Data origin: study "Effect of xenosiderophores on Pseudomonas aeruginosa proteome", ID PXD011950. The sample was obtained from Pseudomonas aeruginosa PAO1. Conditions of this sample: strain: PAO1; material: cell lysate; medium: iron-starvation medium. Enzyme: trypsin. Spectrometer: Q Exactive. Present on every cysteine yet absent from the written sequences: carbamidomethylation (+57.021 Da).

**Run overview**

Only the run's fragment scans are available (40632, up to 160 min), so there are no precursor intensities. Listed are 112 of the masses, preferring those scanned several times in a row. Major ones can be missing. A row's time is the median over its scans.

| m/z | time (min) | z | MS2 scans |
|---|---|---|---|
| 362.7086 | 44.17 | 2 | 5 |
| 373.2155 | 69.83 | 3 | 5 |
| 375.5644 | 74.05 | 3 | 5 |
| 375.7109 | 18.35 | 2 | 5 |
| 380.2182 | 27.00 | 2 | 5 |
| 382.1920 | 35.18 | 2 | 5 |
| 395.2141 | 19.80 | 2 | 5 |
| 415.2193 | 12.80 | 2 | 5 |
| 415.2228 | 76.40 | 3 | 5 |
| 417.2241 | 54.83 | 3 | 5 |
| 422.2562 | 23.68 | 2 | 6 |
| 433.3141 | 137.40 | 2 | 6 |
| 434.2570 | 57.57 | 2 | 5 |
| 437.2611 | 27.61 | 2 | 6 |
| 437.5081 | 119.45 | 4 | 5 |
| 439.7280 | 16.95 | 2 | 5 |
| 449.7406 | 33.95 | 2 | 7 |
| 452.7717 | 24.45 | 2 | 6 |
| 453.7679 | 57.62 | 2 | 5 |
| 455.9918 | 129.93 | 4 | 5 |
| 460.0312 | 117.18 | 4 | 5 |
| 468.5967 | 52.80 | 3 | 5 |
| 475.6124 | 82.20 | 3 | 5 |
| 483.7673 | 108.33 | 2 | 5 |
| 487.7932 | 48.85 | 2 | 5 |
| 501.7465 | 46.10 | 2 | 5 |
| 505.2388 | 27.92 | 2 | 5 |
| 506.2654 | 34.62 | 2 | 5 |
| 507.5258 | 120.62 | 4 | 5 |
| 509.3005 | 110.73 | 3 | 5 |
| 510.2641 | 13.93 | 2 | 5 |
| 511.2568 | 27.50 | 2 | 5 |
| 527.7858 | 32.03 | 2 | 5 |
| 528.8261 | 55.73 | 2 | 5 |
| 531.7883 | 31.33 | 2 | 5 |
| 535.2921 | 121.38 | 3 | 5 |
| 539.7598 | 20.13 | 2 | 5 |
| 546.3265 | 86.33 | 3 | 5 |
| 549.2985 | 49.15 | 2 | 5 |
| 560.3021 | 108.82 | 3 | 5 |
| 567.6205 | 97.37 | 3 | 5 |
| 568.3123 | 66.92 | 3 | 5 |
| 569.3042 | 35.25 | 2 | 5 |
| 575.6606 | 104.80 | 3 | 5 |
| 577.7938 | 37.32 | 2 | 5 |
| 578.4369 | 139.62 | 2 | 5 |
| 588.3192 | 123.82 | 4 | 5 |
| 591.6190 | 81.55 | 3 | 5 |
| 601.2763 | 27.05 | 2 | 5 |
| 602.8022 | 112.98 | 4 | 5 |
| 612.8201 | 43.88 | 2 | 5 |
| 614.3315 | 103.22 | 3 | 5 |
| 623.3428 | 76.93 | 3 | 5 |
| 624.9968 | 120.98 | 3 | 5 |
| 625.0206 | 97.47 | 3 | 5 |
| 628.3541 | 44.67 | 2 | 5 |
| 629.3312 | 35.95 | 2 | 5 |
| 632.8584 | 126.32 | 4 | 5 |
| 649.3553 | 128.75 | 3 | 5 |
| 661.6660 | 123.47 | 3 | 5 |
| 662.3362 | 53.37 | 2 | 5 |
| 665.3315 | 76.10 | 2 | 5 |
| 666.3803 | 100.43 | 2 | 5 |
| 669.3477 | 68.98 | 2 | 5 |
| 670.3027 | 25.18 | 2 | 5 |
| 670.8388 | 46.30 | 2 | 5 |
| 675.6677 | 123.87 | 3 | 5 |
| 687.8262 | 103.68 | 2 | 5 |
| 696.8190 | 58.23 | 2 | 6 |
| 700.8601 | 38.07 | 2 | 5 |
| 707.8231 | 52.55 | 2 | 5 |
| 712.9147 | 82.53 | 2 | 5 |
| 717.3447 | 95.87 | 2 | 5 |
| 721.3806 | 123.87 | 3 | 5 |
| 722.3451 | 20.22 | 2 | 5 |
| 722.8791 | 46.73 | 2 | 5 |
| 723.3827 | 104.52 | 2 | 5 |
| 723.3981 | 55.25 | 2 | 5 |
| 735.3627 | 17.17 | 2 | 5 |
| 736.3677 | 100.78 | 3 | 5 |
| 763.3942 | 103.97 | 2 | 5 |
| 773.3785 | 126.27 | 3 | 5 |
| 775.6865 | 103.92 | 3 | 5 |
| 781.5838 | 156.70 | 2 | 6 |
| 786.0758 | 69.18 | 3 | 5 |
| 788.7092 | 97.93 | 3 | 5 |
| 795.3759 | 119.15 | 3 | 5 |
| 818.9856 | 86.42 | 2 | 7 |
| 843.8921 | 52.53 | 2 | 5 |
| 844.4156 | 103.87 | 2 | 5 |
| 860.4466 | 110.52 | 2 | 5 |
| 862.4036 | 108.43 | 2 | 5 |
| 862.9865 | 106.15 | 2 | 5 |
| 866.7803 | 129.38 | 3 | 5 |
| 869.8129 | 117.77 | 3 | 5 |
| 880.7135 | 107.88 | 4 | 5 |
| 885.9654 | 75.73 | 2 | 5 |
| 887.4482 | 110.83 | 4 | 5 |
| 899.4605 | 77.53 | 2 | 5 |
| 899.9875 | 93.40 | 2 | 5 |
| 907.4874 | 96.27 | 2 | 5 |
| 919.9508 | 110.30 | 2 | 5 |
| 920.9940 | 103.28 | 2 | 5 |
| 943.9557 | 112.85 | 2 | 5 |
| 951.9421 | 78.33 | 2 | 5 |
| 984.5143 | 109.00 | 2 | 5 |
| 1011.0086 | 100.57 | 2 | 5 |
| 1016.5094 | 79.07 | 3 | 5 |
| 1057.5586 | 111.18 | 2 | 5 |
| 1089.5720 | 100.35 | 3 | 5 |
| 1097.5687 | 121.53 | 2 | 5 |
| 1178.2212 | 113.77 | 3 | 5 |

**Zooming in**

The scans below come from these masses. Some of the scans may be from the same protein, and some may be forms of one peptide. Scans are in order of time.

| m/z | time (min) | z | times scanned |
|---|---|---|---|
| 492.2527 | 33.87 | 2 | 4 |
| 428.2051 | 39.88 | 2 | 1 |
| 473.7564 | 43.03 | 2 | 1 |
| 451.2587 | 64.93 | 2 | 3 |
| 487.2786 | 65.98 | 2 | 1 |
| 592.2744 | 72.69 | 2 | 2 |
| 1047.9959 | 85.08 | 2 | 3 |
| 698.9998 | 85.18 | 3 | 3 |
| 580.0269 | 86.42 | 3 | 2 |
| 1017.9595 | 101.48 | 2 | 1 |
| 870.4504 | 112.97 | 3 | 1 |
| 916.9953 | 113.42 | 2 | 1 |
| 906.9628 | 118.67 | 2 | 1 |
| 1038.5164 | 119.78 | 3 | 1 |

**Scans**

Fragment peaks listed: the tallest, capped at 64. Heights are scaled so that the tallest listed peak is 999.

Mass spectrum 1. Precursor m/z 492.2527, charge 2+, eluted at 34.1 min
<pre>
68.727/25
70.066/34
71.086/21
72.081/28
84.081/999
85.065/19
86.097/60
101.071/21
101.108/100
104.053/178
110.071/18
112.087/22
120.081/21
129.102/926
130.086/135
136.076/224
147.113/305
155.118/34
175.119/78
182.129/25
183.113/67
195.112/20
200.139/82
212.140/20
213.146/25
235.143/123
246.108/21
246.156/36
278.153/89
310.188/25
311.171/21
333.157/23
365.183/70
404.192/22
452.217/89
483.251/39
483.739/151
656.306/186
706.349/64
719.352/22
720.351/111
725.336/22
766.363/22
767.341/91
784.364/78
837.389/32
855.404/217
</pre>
Potential peptides:
1. KAQGFSSMK (99%)
Fragment ions: 84.081 is immonium K-17, 129.102 is y1-18, 147.113 is y1, 855.404 is y8, 656.306 is y6, 104.053 is immonium M, 483.739 is precursor-17(2+), 130.086 is y1-17, 101.108 is a1, 767.341 is y7-17, 452.217 is y4, 278.153 is y2, 200.139 is b2, 784.364 is y7, 365.183 is y3, 183.113 is b2-17, 706.349 is b7, 483.251 is precursor-18(2+), 837.389 is b8, 182.129 is b2-18, 310.188 is b3-18, 333.157 is QGF internal, 404.192 is AQGF internal, 120.081 is immonium F, 311.171 is b3-17, 101.071 is immonium Q

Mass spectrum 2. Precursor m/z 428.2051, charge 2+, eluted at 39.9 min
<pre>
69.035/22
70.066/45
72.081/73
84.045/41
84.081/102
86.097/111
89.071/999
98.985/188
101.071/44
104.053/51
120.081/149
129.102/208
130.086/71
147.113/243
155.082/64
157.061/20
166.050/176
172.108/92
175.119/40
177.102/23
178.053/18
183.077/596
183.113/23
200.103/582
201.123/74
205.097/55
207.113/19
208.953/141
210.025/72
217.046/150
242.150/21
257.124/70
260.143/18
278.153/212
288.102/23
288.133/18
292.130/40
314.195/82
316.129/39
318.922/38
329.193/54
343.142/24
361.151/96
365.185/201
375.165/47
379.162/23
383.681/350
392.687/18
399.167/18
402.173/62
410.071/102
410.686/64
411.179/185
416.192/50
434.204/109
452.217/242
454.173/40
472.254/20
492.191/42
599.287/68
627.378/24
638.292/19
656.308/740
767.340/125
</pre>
Compared with scan 1, the neutral mass is about 128.10 Da lighter. Recurring here: that scan's y1, y2, y3, y4 and y6.
Potential peptides:
1. AQGFSSMK (99%)
Fragment ions: 656.308 is y6, 183.077 is b2-17, 200.103 is b2, 383.681 is y7-18(2+), 147.113 is y1, 452.217 is y4, 278.153 is y2, 129.102 is y1-18, 365.185 is y3, 120.081 is immonium F, 767.340 is y7-17, 434.204 is y4-18, 84.081 is immonium K-17, 172.108 is a2, 130.086 is y1-17, 257.124 is b3, 599.287 is y5, 205.097 is GF internal, 104.053 is immonium M, 101.071 is immonium Q, 84.045 is immonium Q-17, 292.130 is GFS internal, 177.102 is GF-28 internal, 379.162 is GFSS internal, 638.292 is y6-18, 260.143 is y2-18, 392.687 is y7(2+)

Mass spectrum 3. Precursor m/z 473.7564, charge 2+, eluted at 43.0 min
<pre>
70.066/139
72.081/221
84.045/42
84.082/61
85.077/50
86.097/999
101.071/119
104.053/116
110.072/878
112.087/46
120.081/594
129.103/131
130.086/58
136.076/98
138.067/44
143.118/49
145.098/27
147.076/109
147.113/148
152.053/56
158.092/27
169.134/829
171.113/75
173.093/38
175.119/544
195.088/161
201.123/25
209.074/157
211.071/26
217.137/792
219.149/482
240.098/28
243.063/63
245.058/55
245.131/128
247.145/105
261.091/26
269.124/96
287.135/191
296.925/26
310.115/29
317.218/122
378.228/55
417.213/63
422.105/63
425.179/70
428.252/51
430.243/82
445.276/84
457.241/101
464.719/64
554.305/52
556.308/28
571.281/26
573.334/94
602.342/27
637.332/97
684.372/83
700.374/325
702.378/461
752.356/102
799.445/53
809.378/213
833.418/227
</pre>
Potential peptides:
1. LMEQQGIK (99%)
Fragment ions: 86.097 is immonium L/I, 217.137 is a2, 702.378 is y6, 833.418 is y7, 147.113 is y1, 129.103 is y1-18, 245.131 is b2, 317.218 is y3, 101.071 is immonium Q, 104.053 is immonium M, 573.334 is y5, 445.276 is y4, 684.372 is y6-18, 417.213 is y7(2+), 84.082 is immonium K-17, 130.086 is y1-17, 428.252 is y4-17, 84.045 is immonium E-18, 556.308 is y5-17

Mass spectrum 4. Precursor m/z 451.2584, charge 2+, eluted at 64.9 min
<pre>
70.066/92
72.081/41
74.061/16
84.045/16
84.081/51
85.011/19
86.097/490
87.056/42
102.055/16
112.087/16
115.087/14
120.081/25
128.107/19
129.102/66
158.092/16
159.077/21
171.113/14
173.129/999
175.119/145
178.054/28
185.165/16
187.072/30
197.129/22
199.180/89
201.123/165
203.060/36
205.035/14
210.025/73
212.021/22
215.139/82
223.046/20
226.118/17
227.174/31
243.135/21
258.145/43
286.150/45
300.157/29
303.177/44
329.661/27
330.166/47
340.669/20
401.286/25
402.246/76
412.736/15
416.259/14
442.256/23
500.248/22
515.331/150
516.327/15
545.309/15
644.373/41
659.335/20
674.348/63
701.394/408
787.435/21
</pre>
Potential peptides:
1. SLGELVQR (99%)
Fragment ions: 173.129 is a2, 86.097 is immonium L/I, 701.394 is y6, 201.123 is b2, 515.331 is y4, 175.119 is y1, 215.139 is EL-28 internal, 402.246 is y3, 286.150 is y2-17, 303.177 is y2, 258.145 is b3, 72.081 is immonium V, 644.373 is y5, 187.072 is GE internal, 300.157 is LGE internal, 442.256 is precursor-18(2+), 159.077 is GE-28 internal, 243.135 is EL internal, 84.045 is immonium E-18, 102.055 is immonium E, 158.092 is y1-17, 112.087 is immonium R-17, 171.113 is LG internal

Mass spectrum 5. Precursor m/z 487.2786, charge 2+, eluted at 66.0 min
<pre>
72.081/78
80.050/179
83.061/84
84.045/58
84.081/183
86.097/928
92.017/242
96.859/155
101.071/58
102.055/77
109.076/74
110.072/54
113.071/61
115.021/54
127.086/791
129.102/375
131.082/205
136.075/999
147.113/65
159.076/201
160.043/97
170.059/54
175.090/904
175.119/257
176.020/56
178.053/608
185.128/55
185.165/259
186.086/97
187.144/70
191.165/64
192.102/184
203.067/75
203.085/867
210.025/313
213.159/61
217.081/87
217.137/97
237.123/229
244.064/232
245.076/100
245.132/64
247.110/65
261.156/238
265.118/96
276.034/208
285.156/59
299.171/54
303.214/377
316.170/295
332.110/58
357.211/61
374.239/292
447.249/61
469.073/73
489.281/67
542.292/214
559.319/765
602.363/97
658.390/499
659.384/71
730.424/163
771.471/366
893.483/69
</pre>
Potential peptides:
1. AMLVGQLNK (99%)
Fragment ions: 86.097 is immonium L/I, 175.090 is a2, 203.085 is b2, 559.319 is y5, 658.390 is y6, 129.102 is y1-18, 771.471 is y7, 316.170 is b3, 374.239 is y3, 261.156 is y2, 542.292 is y5-17, 84.081 is immonium K-17, 72.081 is immonium V, 147.113 is y1, 357.211 is y3-17, 285.156 is VGQ internal, 101.071 is immonium Q, 84.045 is immonium Q-17, 299.171 is GQL internal

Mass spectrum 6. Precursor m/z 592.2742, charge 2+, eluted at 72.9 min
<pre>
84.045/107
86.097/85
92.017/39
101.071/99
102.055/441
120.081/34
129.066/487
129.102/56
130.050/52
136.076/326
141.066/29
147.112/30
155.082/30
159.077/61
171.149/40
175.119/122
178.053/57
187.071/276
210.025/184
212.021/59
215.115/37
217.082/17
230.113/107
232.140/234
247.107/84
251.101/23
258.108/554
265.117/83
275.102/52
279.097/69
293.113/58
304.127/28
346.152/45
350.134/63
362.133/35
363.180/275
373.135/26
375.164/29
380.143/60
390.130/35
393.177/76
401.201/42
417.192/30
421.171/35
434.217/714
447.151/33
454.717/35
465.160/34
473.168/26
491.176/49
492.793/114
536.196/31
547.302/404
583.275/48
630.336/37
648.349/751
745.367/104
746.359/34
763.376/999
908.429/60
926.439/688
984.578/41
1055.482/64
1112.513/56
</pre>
Potential peptides:
1. AGEYDTLAMGR (99%)
Fragment ions: 763.376 is y7, 648.349 is y6, 434.217 is y4, 926.439 is y8, 258.108 is b3, 129.066 is b2, 102.055 is immonium E, 547.302 is y5, 136.076 is immonium Y, 187.071 is GE internal, 363.180 is y3, 232.140 is y2, 175.119 is y1, 84.045 is immonium E-18, 230.113 is a3, 745.367 is y7-18, 101.071 is a2, 86.097 is immonium L/I, 265.117 is EY-28 internal, 393.177 is a4, 279.097 is YD internal, 1055.482 is y9, 350.134 is GEY internal, 159.077 is GE-28 internal, 380.143 is YDT internal, 908.429 is y8-18, 293.113 is EY internal, 1112.513 is y10, 275.102 is EY-18 internal, 346.152 is y3-17, 401.201 is DTLA internal, 630.336 is y6-18, 215.115 is y2-17, 362.133 is YDT-18 internal, 454.717 is y8-18(2+), 421.171 is b4, 465.160 is GEYD internal, 536.196 is b5, 417.192 is y4-17, 251.101 is YD-28 internal, 217.082 is DT internal

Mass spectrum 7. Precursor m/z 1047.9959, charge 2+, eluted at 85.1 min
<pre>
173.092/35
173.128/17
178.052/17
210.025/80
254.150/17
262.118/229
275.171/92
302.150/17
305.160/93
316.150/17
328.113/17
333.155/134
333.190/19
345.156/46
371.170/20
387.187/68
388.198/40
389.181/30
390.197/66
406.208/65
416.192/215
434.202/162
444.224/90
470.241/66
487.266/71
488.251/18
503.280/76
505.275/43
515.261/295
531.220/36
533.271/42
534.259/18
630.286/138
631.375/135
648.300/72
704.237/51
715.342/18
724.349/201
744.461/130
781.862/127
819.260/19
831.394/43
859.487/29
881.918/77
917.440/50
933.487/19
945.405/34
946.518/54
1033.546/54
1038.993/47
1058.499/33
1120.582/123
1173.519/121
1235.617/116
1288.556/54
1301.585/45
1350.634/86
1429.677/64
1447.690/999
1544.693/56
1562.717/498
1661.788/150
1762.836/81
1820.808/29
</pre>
Potential peptides:
1. GGFATVDPDDSSSDIKLDGAK (99%)
Fragment ions: 1447.690 is y14, 1562.717 is y15, 515.261 is b6-18, 262.118 is b3, 416.192 is b5-18, 724.349 is y14(2+), 434.202 is b5, 1661.788 is y16, 630.286 is b7-18, 631.375 is y6, 333.155 is b4, 744.461 is y7, 781.862 is y15(2+), 1120.582 is y11, 1235.617 is y12, 305.160 is a4, 275.171 is y3, 1350.634 is y13, 1762.836 is y17, 881.918 is y17(2+), 503.280 is y5, 648.300 is b7, 387.187 is ATVD internal, 390.197 is y4, 406.208 is a5, 1429.677 is y14-18, 1544.693 is y15-18, 1033.546 is y10, 946.518 is y9, 917.440 is y18(2+), 1038.993 is precursor-18(2+), 505.275 is a6, 831.394 is y16(2+), 533.271 is b6, 173.092 is AT internal, 1820.808 is b18, 859.487 is y8, 715.342 is y14-18(2+), 316.150 is TVD internal, 328.113 is DPD internal

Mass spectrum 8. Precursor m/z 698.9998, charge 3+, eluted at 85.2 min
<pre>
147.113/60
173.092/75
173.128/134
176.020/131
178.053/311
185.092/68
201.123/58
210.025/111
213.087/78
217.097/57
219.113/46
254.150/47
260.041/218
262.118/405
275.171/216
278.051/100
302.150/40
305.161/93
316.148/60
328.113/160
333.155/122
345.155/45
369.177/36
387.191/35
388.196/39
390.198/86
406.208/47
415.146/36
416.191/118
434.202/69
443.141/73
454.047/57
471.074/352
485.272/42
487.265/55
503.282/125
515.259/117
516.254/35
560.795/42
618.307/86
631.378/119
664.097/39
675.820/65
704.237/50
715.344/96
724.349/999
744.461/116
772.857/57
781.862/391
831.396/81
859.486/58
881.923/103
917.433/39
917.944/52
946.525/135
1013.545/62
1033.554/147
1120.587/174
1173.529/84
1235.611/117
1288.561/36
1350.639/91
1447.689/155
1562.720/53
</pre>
Same neutral mass as scan 7, in a different charge state and at about the same time. Shared peaks include scan 7's y13, y14, y14(2+), y15, y15(2+), y16(2+), y17(2+) and y18(2+).
Potential peptides:
1. GGFATVDPDDSSSDIKLDGAK (99%)
Fragment ions: 724.349 is y14(2+), 262.118 is b3, 781.862 is y15(2+), 275.171 is y3, 1120.587 is y11, 328.113 is DPD internal, 1447.689 is y14, 1033.554 is y10, 946.525 is y9, 503.282 is y5, 333.155 is b4, 631.378 is y6, 416.191 is b5-18, 1235.611 is y12, 515.259 is b6-18, 744.461 is y7, 881.923 is y17(2+), 715.344 is y14-18(2+), 305.161 is a4, 1350.639 is y13, 390.198 is y4, 618.307 is y12(2+), 831.396 is y16(2+), 213.087 is DP internal, 173.092 is AT internal, 443.141 is DPDD internal, 434.202 is b5, 185.092 is DP-28 internal, 675.820 is y13(2+), 147.113 is y1, 316.148 is TVD internal, 201.123 is y2-17, 859.486 is y8, 772.857 is y15-18(2+), 1562.720 is y15, 406.208 is a5, 219.113 is FA internal, 485.272 is y5-18, 560.795 is y11(2+), 917.433 is y18(2+), 415.146 is PDDS internal

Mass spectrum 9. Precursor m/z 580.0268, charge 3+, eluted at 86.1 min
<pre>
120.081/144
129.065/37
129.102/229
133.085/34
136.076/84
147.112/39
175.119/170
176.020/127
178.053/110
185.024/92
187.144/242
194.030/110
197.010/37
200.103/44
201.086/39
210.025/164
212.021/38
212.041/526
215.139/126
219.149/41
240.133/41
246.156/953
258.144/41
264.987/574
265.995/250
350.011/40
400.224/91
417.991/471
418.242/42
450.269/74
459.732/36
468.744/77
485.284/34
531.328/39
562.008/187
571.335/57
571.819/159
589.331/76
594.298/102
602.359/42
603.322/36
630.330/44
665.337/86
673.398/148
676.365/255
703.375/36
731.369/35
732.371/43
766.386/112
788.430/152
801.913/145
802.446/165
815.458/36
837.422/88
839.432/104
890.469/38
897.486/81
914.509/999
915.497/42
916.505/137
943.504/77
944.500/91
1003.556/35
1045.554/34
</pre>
Potential peptides: no peptide assigned

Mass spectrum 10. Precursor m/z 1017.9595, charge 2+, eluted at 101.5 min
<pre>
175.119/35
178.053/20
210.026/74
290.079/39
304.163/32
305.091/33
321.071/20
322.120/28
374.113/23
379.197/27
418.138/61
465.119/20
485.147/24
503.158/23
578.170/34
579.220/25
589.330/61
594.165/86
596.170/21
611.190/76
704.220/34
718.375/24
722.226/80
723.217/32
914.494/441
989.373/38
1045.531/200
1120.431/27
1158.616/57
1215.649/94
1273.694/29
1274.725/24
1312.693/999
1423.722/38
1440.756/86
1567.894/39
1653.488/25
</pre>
Potential peptides:
1. SGCCEQPGLMPVETALER at M+1 (99%)
Fragment ions: 1312.693 is y12, 914.494 is y8, 1045.531 is y9, 1215.649 is y11, 594.165 is b5, 1440.756 is y13, 722.226 is b6, 589.330 is y5, 418.138 is CEQ internal, 1158.616 is y10, 290.079 is CE internal, 1423.722 is y13-17, 989.373 is b9, 175.119 is y1, 578.170 is CCEQ internal, 704.220 is b6-18, 305.091 is b3, 304.163 is y2, 1120.431 is b10, 718.375 is y6, 465.119 is b4, 321.071 is CC internal

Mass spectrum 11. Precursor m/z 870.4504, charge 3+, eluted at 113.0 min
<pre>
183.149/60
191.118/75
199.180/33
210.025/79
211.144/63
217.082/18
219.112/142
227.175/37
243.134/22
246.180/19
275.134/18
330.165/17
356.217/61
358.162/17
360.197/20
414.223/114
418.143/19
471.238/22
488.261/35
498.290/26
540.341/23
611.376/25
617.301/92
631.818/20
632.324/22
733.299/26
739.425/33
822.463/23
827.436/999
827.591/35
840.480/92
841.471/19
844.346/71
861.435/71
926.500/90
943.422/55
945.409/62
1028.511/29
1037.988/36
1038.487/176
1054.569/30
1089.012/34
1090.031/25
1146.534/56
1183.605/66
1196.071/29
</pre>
Potential peptides:
1. LLELAAQTPIDTCEQVPLEQAGGR (99%)
Fragment ions: 827.436 is y8, 414.223 is y8(2+), 840.480 is b8, 617.301 is y6, 926.500 is y9, 1183.605 is y11, 211.144 is PI internal, 356.217 is b3, 183.149 is PI-28 internal, 227.175 is b2, 488.261 is y5, 739.425 is b7, 199.180 is a2, 1054.569 is y10, 611.376 is b6, 822.463 is b8-18, 540.341 is b5, 243.134 is LE internal, 471.238 is y5-17, 360.197 is y4, 217.082 is DT internal, 330.165 is IDT internal

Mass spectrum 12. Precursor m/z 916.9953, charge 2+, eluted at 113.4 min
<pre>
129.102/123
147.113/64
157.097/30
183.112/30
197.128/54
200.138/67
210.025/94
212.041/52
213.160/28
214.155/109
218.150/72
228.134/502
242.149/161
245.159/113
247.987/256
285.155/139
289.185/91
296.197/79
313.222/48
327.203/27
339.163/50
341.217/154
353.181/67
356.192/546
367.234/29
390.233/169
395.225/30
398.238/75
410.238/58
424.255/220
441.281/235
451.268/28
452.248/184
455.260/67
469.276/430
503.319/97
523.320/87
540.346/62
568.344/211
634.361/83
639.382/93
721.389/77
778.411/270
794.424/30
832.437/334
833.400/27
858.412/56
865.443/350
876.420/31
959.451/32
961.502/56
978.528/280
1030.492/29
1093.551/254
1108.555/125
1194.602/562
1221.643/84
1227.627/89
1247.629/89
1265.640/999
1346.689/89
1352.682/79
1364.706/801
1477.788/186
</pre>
Potential peptides:
1. AGVQIVATDLSGSMLTAAK (99%)
Fragment ions: 1265.640 is y13, 1364.706 is y14, 1194.602 is y12, 356.192 is b4, 228.134 is b3, 469.276 is b5, 865.443 is y9, 978.528 is y10, 778.411 is y8, 1093.551 is y11, 441.281 is a5, 568.344 is b6, 1477.788 is y15, 452.248 is b5-17, 390.233 is y4, 242.149 is QI internal, 341.217 is VQI internal, 285.155 is GVQ internal, 129.102 is y1-18, 214.155 is QI-28 internal, 503.319 is y5, 639.382 is b7, 289.185 is y3, 1247.629 is y13-18, 1346.689 is y14-18, 634.361 is y6, 721.389 is y7, 398.238 is GVQI internal, 218.150 is y2, 200.138 is a3, 147.113 is y1, 540.346 is a6, 961.502 is y10-17, 339.163 is b4-17, 794.424 is y16-18(2+), 157.097 is GV internal, 213.160 is IV internal, 451.268 is b5-18
Likely co-fragmented peptide: GIPTLMLFKDGNVEATK, 2+, precursor 917.50. Ions: 833.400 is y8, 1108.555 is y10, 1221.643 is y11, 1352.682 is y12

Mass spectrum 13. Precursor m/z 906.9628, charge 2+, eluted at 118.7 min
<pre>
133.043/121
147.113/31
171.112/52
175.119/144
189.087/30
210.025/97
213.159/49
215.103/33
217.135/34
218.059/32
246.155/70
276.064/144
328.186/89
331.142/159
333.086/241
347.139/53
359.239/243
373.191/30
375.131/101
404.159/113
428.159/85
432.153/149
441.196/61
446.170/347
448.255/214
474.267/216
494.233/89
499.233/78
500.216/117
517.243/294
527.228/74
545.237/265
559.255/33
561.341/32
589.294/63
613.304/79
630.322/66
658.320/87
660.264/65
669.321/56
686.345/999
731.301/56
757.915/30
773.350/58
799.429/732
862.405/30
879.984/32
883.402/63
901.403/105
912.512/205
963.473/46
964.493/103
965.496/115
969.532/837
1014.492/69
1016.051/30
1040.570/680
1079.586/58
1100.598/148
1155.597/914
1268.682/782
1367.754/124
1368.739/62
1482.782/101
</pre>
Potential peptides:
1. LGCDVLDAGILPDDLAR (99%)
Fragment ions: 686.345 is y6, 1155.597 is y11, 969.532 is y9, 1268.682 is y12, 799.429 is y7, 1040.570 is y10, 446.170 is b4, 517.243 is a5, 545.237 is b5, 359.239 is y3, 333.086 is GCD internal, 474.267 is y4, 912.512 is y8, 331.142 is b3, 432.153 is GCDV internal, 276.064 is CD internal, 175.119 is y1, 1367.754 is y13, 133.043 is immonium C(cam), 901.403 is b9, 375.131 is CDV internal, 1482.782 is y14, 328.186 is DVL internal, 658.320 is b6, 428.159 is b4-18, 527.228 is b5-18, 246.155 is y2, 1014.492 is b10, 630.322 is a6, 883.402 is b9-18, 589.294 is y5, 441.196 is LPDD internal, 773.350 is b7, 669.321 is y6-17, 171.112 is b2, 213.159 is VL internal, 215.103 is DV internal, 218.059 is GC internal

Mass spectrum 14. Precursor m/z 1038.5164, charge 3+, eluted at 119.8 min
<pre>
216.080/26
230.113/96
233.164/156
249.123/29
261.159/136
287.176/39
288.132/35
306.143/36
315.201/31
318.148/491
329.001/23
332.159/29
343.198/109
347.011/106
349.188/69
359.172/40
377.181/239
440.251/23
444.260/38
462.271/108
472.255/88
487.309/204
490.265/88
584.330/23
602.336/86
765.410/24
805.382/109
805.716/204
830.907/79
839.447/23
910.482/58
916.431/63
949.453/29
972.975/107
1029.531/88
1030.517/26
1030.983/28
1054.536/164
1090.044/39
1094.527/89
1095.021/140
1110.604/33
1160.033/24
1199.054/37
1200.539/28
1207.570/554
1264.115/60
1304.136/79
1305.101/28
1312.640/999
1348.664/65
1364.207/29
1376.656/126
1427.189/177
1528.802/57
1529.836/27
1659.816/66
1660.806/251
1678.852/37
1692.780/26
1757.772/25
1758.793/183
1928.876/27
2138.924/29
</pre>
Potential peptides:
1. IFTGAPLPEGADLVEMQENAEALDDGRVR (90%)
Fragment ions: 1312.640 is y24(2+), 1207.570 is y22(2+), 377.181 is FTGA internal, 487.309 is y4, 1427.189 is y27(2+), 1054.536 is b11, 233.164 is a2, 1095.021 is y20(2+) isotope, 261.159 is b2, 1376.656 is y26(2+), 462.271 is a5, 972.975 is y17(2+), 230.113 is TGA internal, 1094.527 is y20(2+), 472.255 is b5-18, 490.265 is b5, 602.336 is y5, 1304.136 is y24-17(2+), 916.431 is y16(2+), 1264.115 is y23(2+), 1199.054 is y22-17(2+), 306.143 is FTG internal, 288.132 is FTG-18 internal, 249.123 is FT internal, 1030.517 is y9, 584.330 is y5-18

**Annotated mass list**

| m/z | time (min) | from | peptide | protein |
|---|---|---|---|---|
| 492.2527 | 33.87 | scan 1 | KAQGFSSMK | oprG |
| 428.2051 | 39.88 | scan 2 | AQGFSSMK | oprG |
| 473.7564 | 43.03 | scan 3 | LMEQQGIK | cheR1 |
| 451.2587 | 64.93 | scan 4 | SLGELVQR | cheR1 |
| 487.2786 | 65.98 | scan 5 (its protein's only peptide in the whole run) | AMLVGQLNK | mraZ (rests on one peptide) |
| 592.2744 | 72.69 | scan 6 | AGEYDTLAMGR | cheR1 |
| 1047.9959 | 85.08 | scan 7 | GGFATVDPDDSSSDIKLDGAK | oprG |
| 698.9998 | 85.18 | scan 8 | GGFATVDPDDSSSDIKLDGAK | oprG |
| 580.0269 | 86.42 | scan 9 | not assigned | - |
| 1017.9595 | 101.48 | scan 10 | SGCCEQPGLMPVETALER at M+1 | moeA2 |
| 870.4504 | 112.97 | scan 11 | LLELAAQTPIDTCEQVPLEQAGGR | moeA2 |
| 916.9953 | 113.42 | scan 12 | AGVQIVATDLSGSMLTAAK | cheR1 |
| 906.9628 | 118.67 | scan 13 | LGCDVLDAGILPDDLAR | moeA2 |
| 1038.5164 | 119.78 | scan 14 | IFTGAPLPEGADLVEMQENAEALDDGRVR | moeA2 |

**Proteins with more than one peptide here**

- Scans 1, 2, 7 and 8: 3 peptides of Outer membrane protein OprG (oprG, Q9HWW1). These scans cover residues 36-56 and 156-164 of its 232 residues.
- Scans 3, 4, 6 and 12: 4 peptides of Chemotaxis protein methyltransferase 1 (cheR1, O87131). These scans cover residues 38-53 and 136-165 of its 274 residues.
- Scans 10, 11, 13 and 14: 4 peptides of Molybdopterin molybdenumtransferase (moeA2, Q9HZH8). These scans cover residues 2-43, 101-129 and 220-236 of its 405 residues.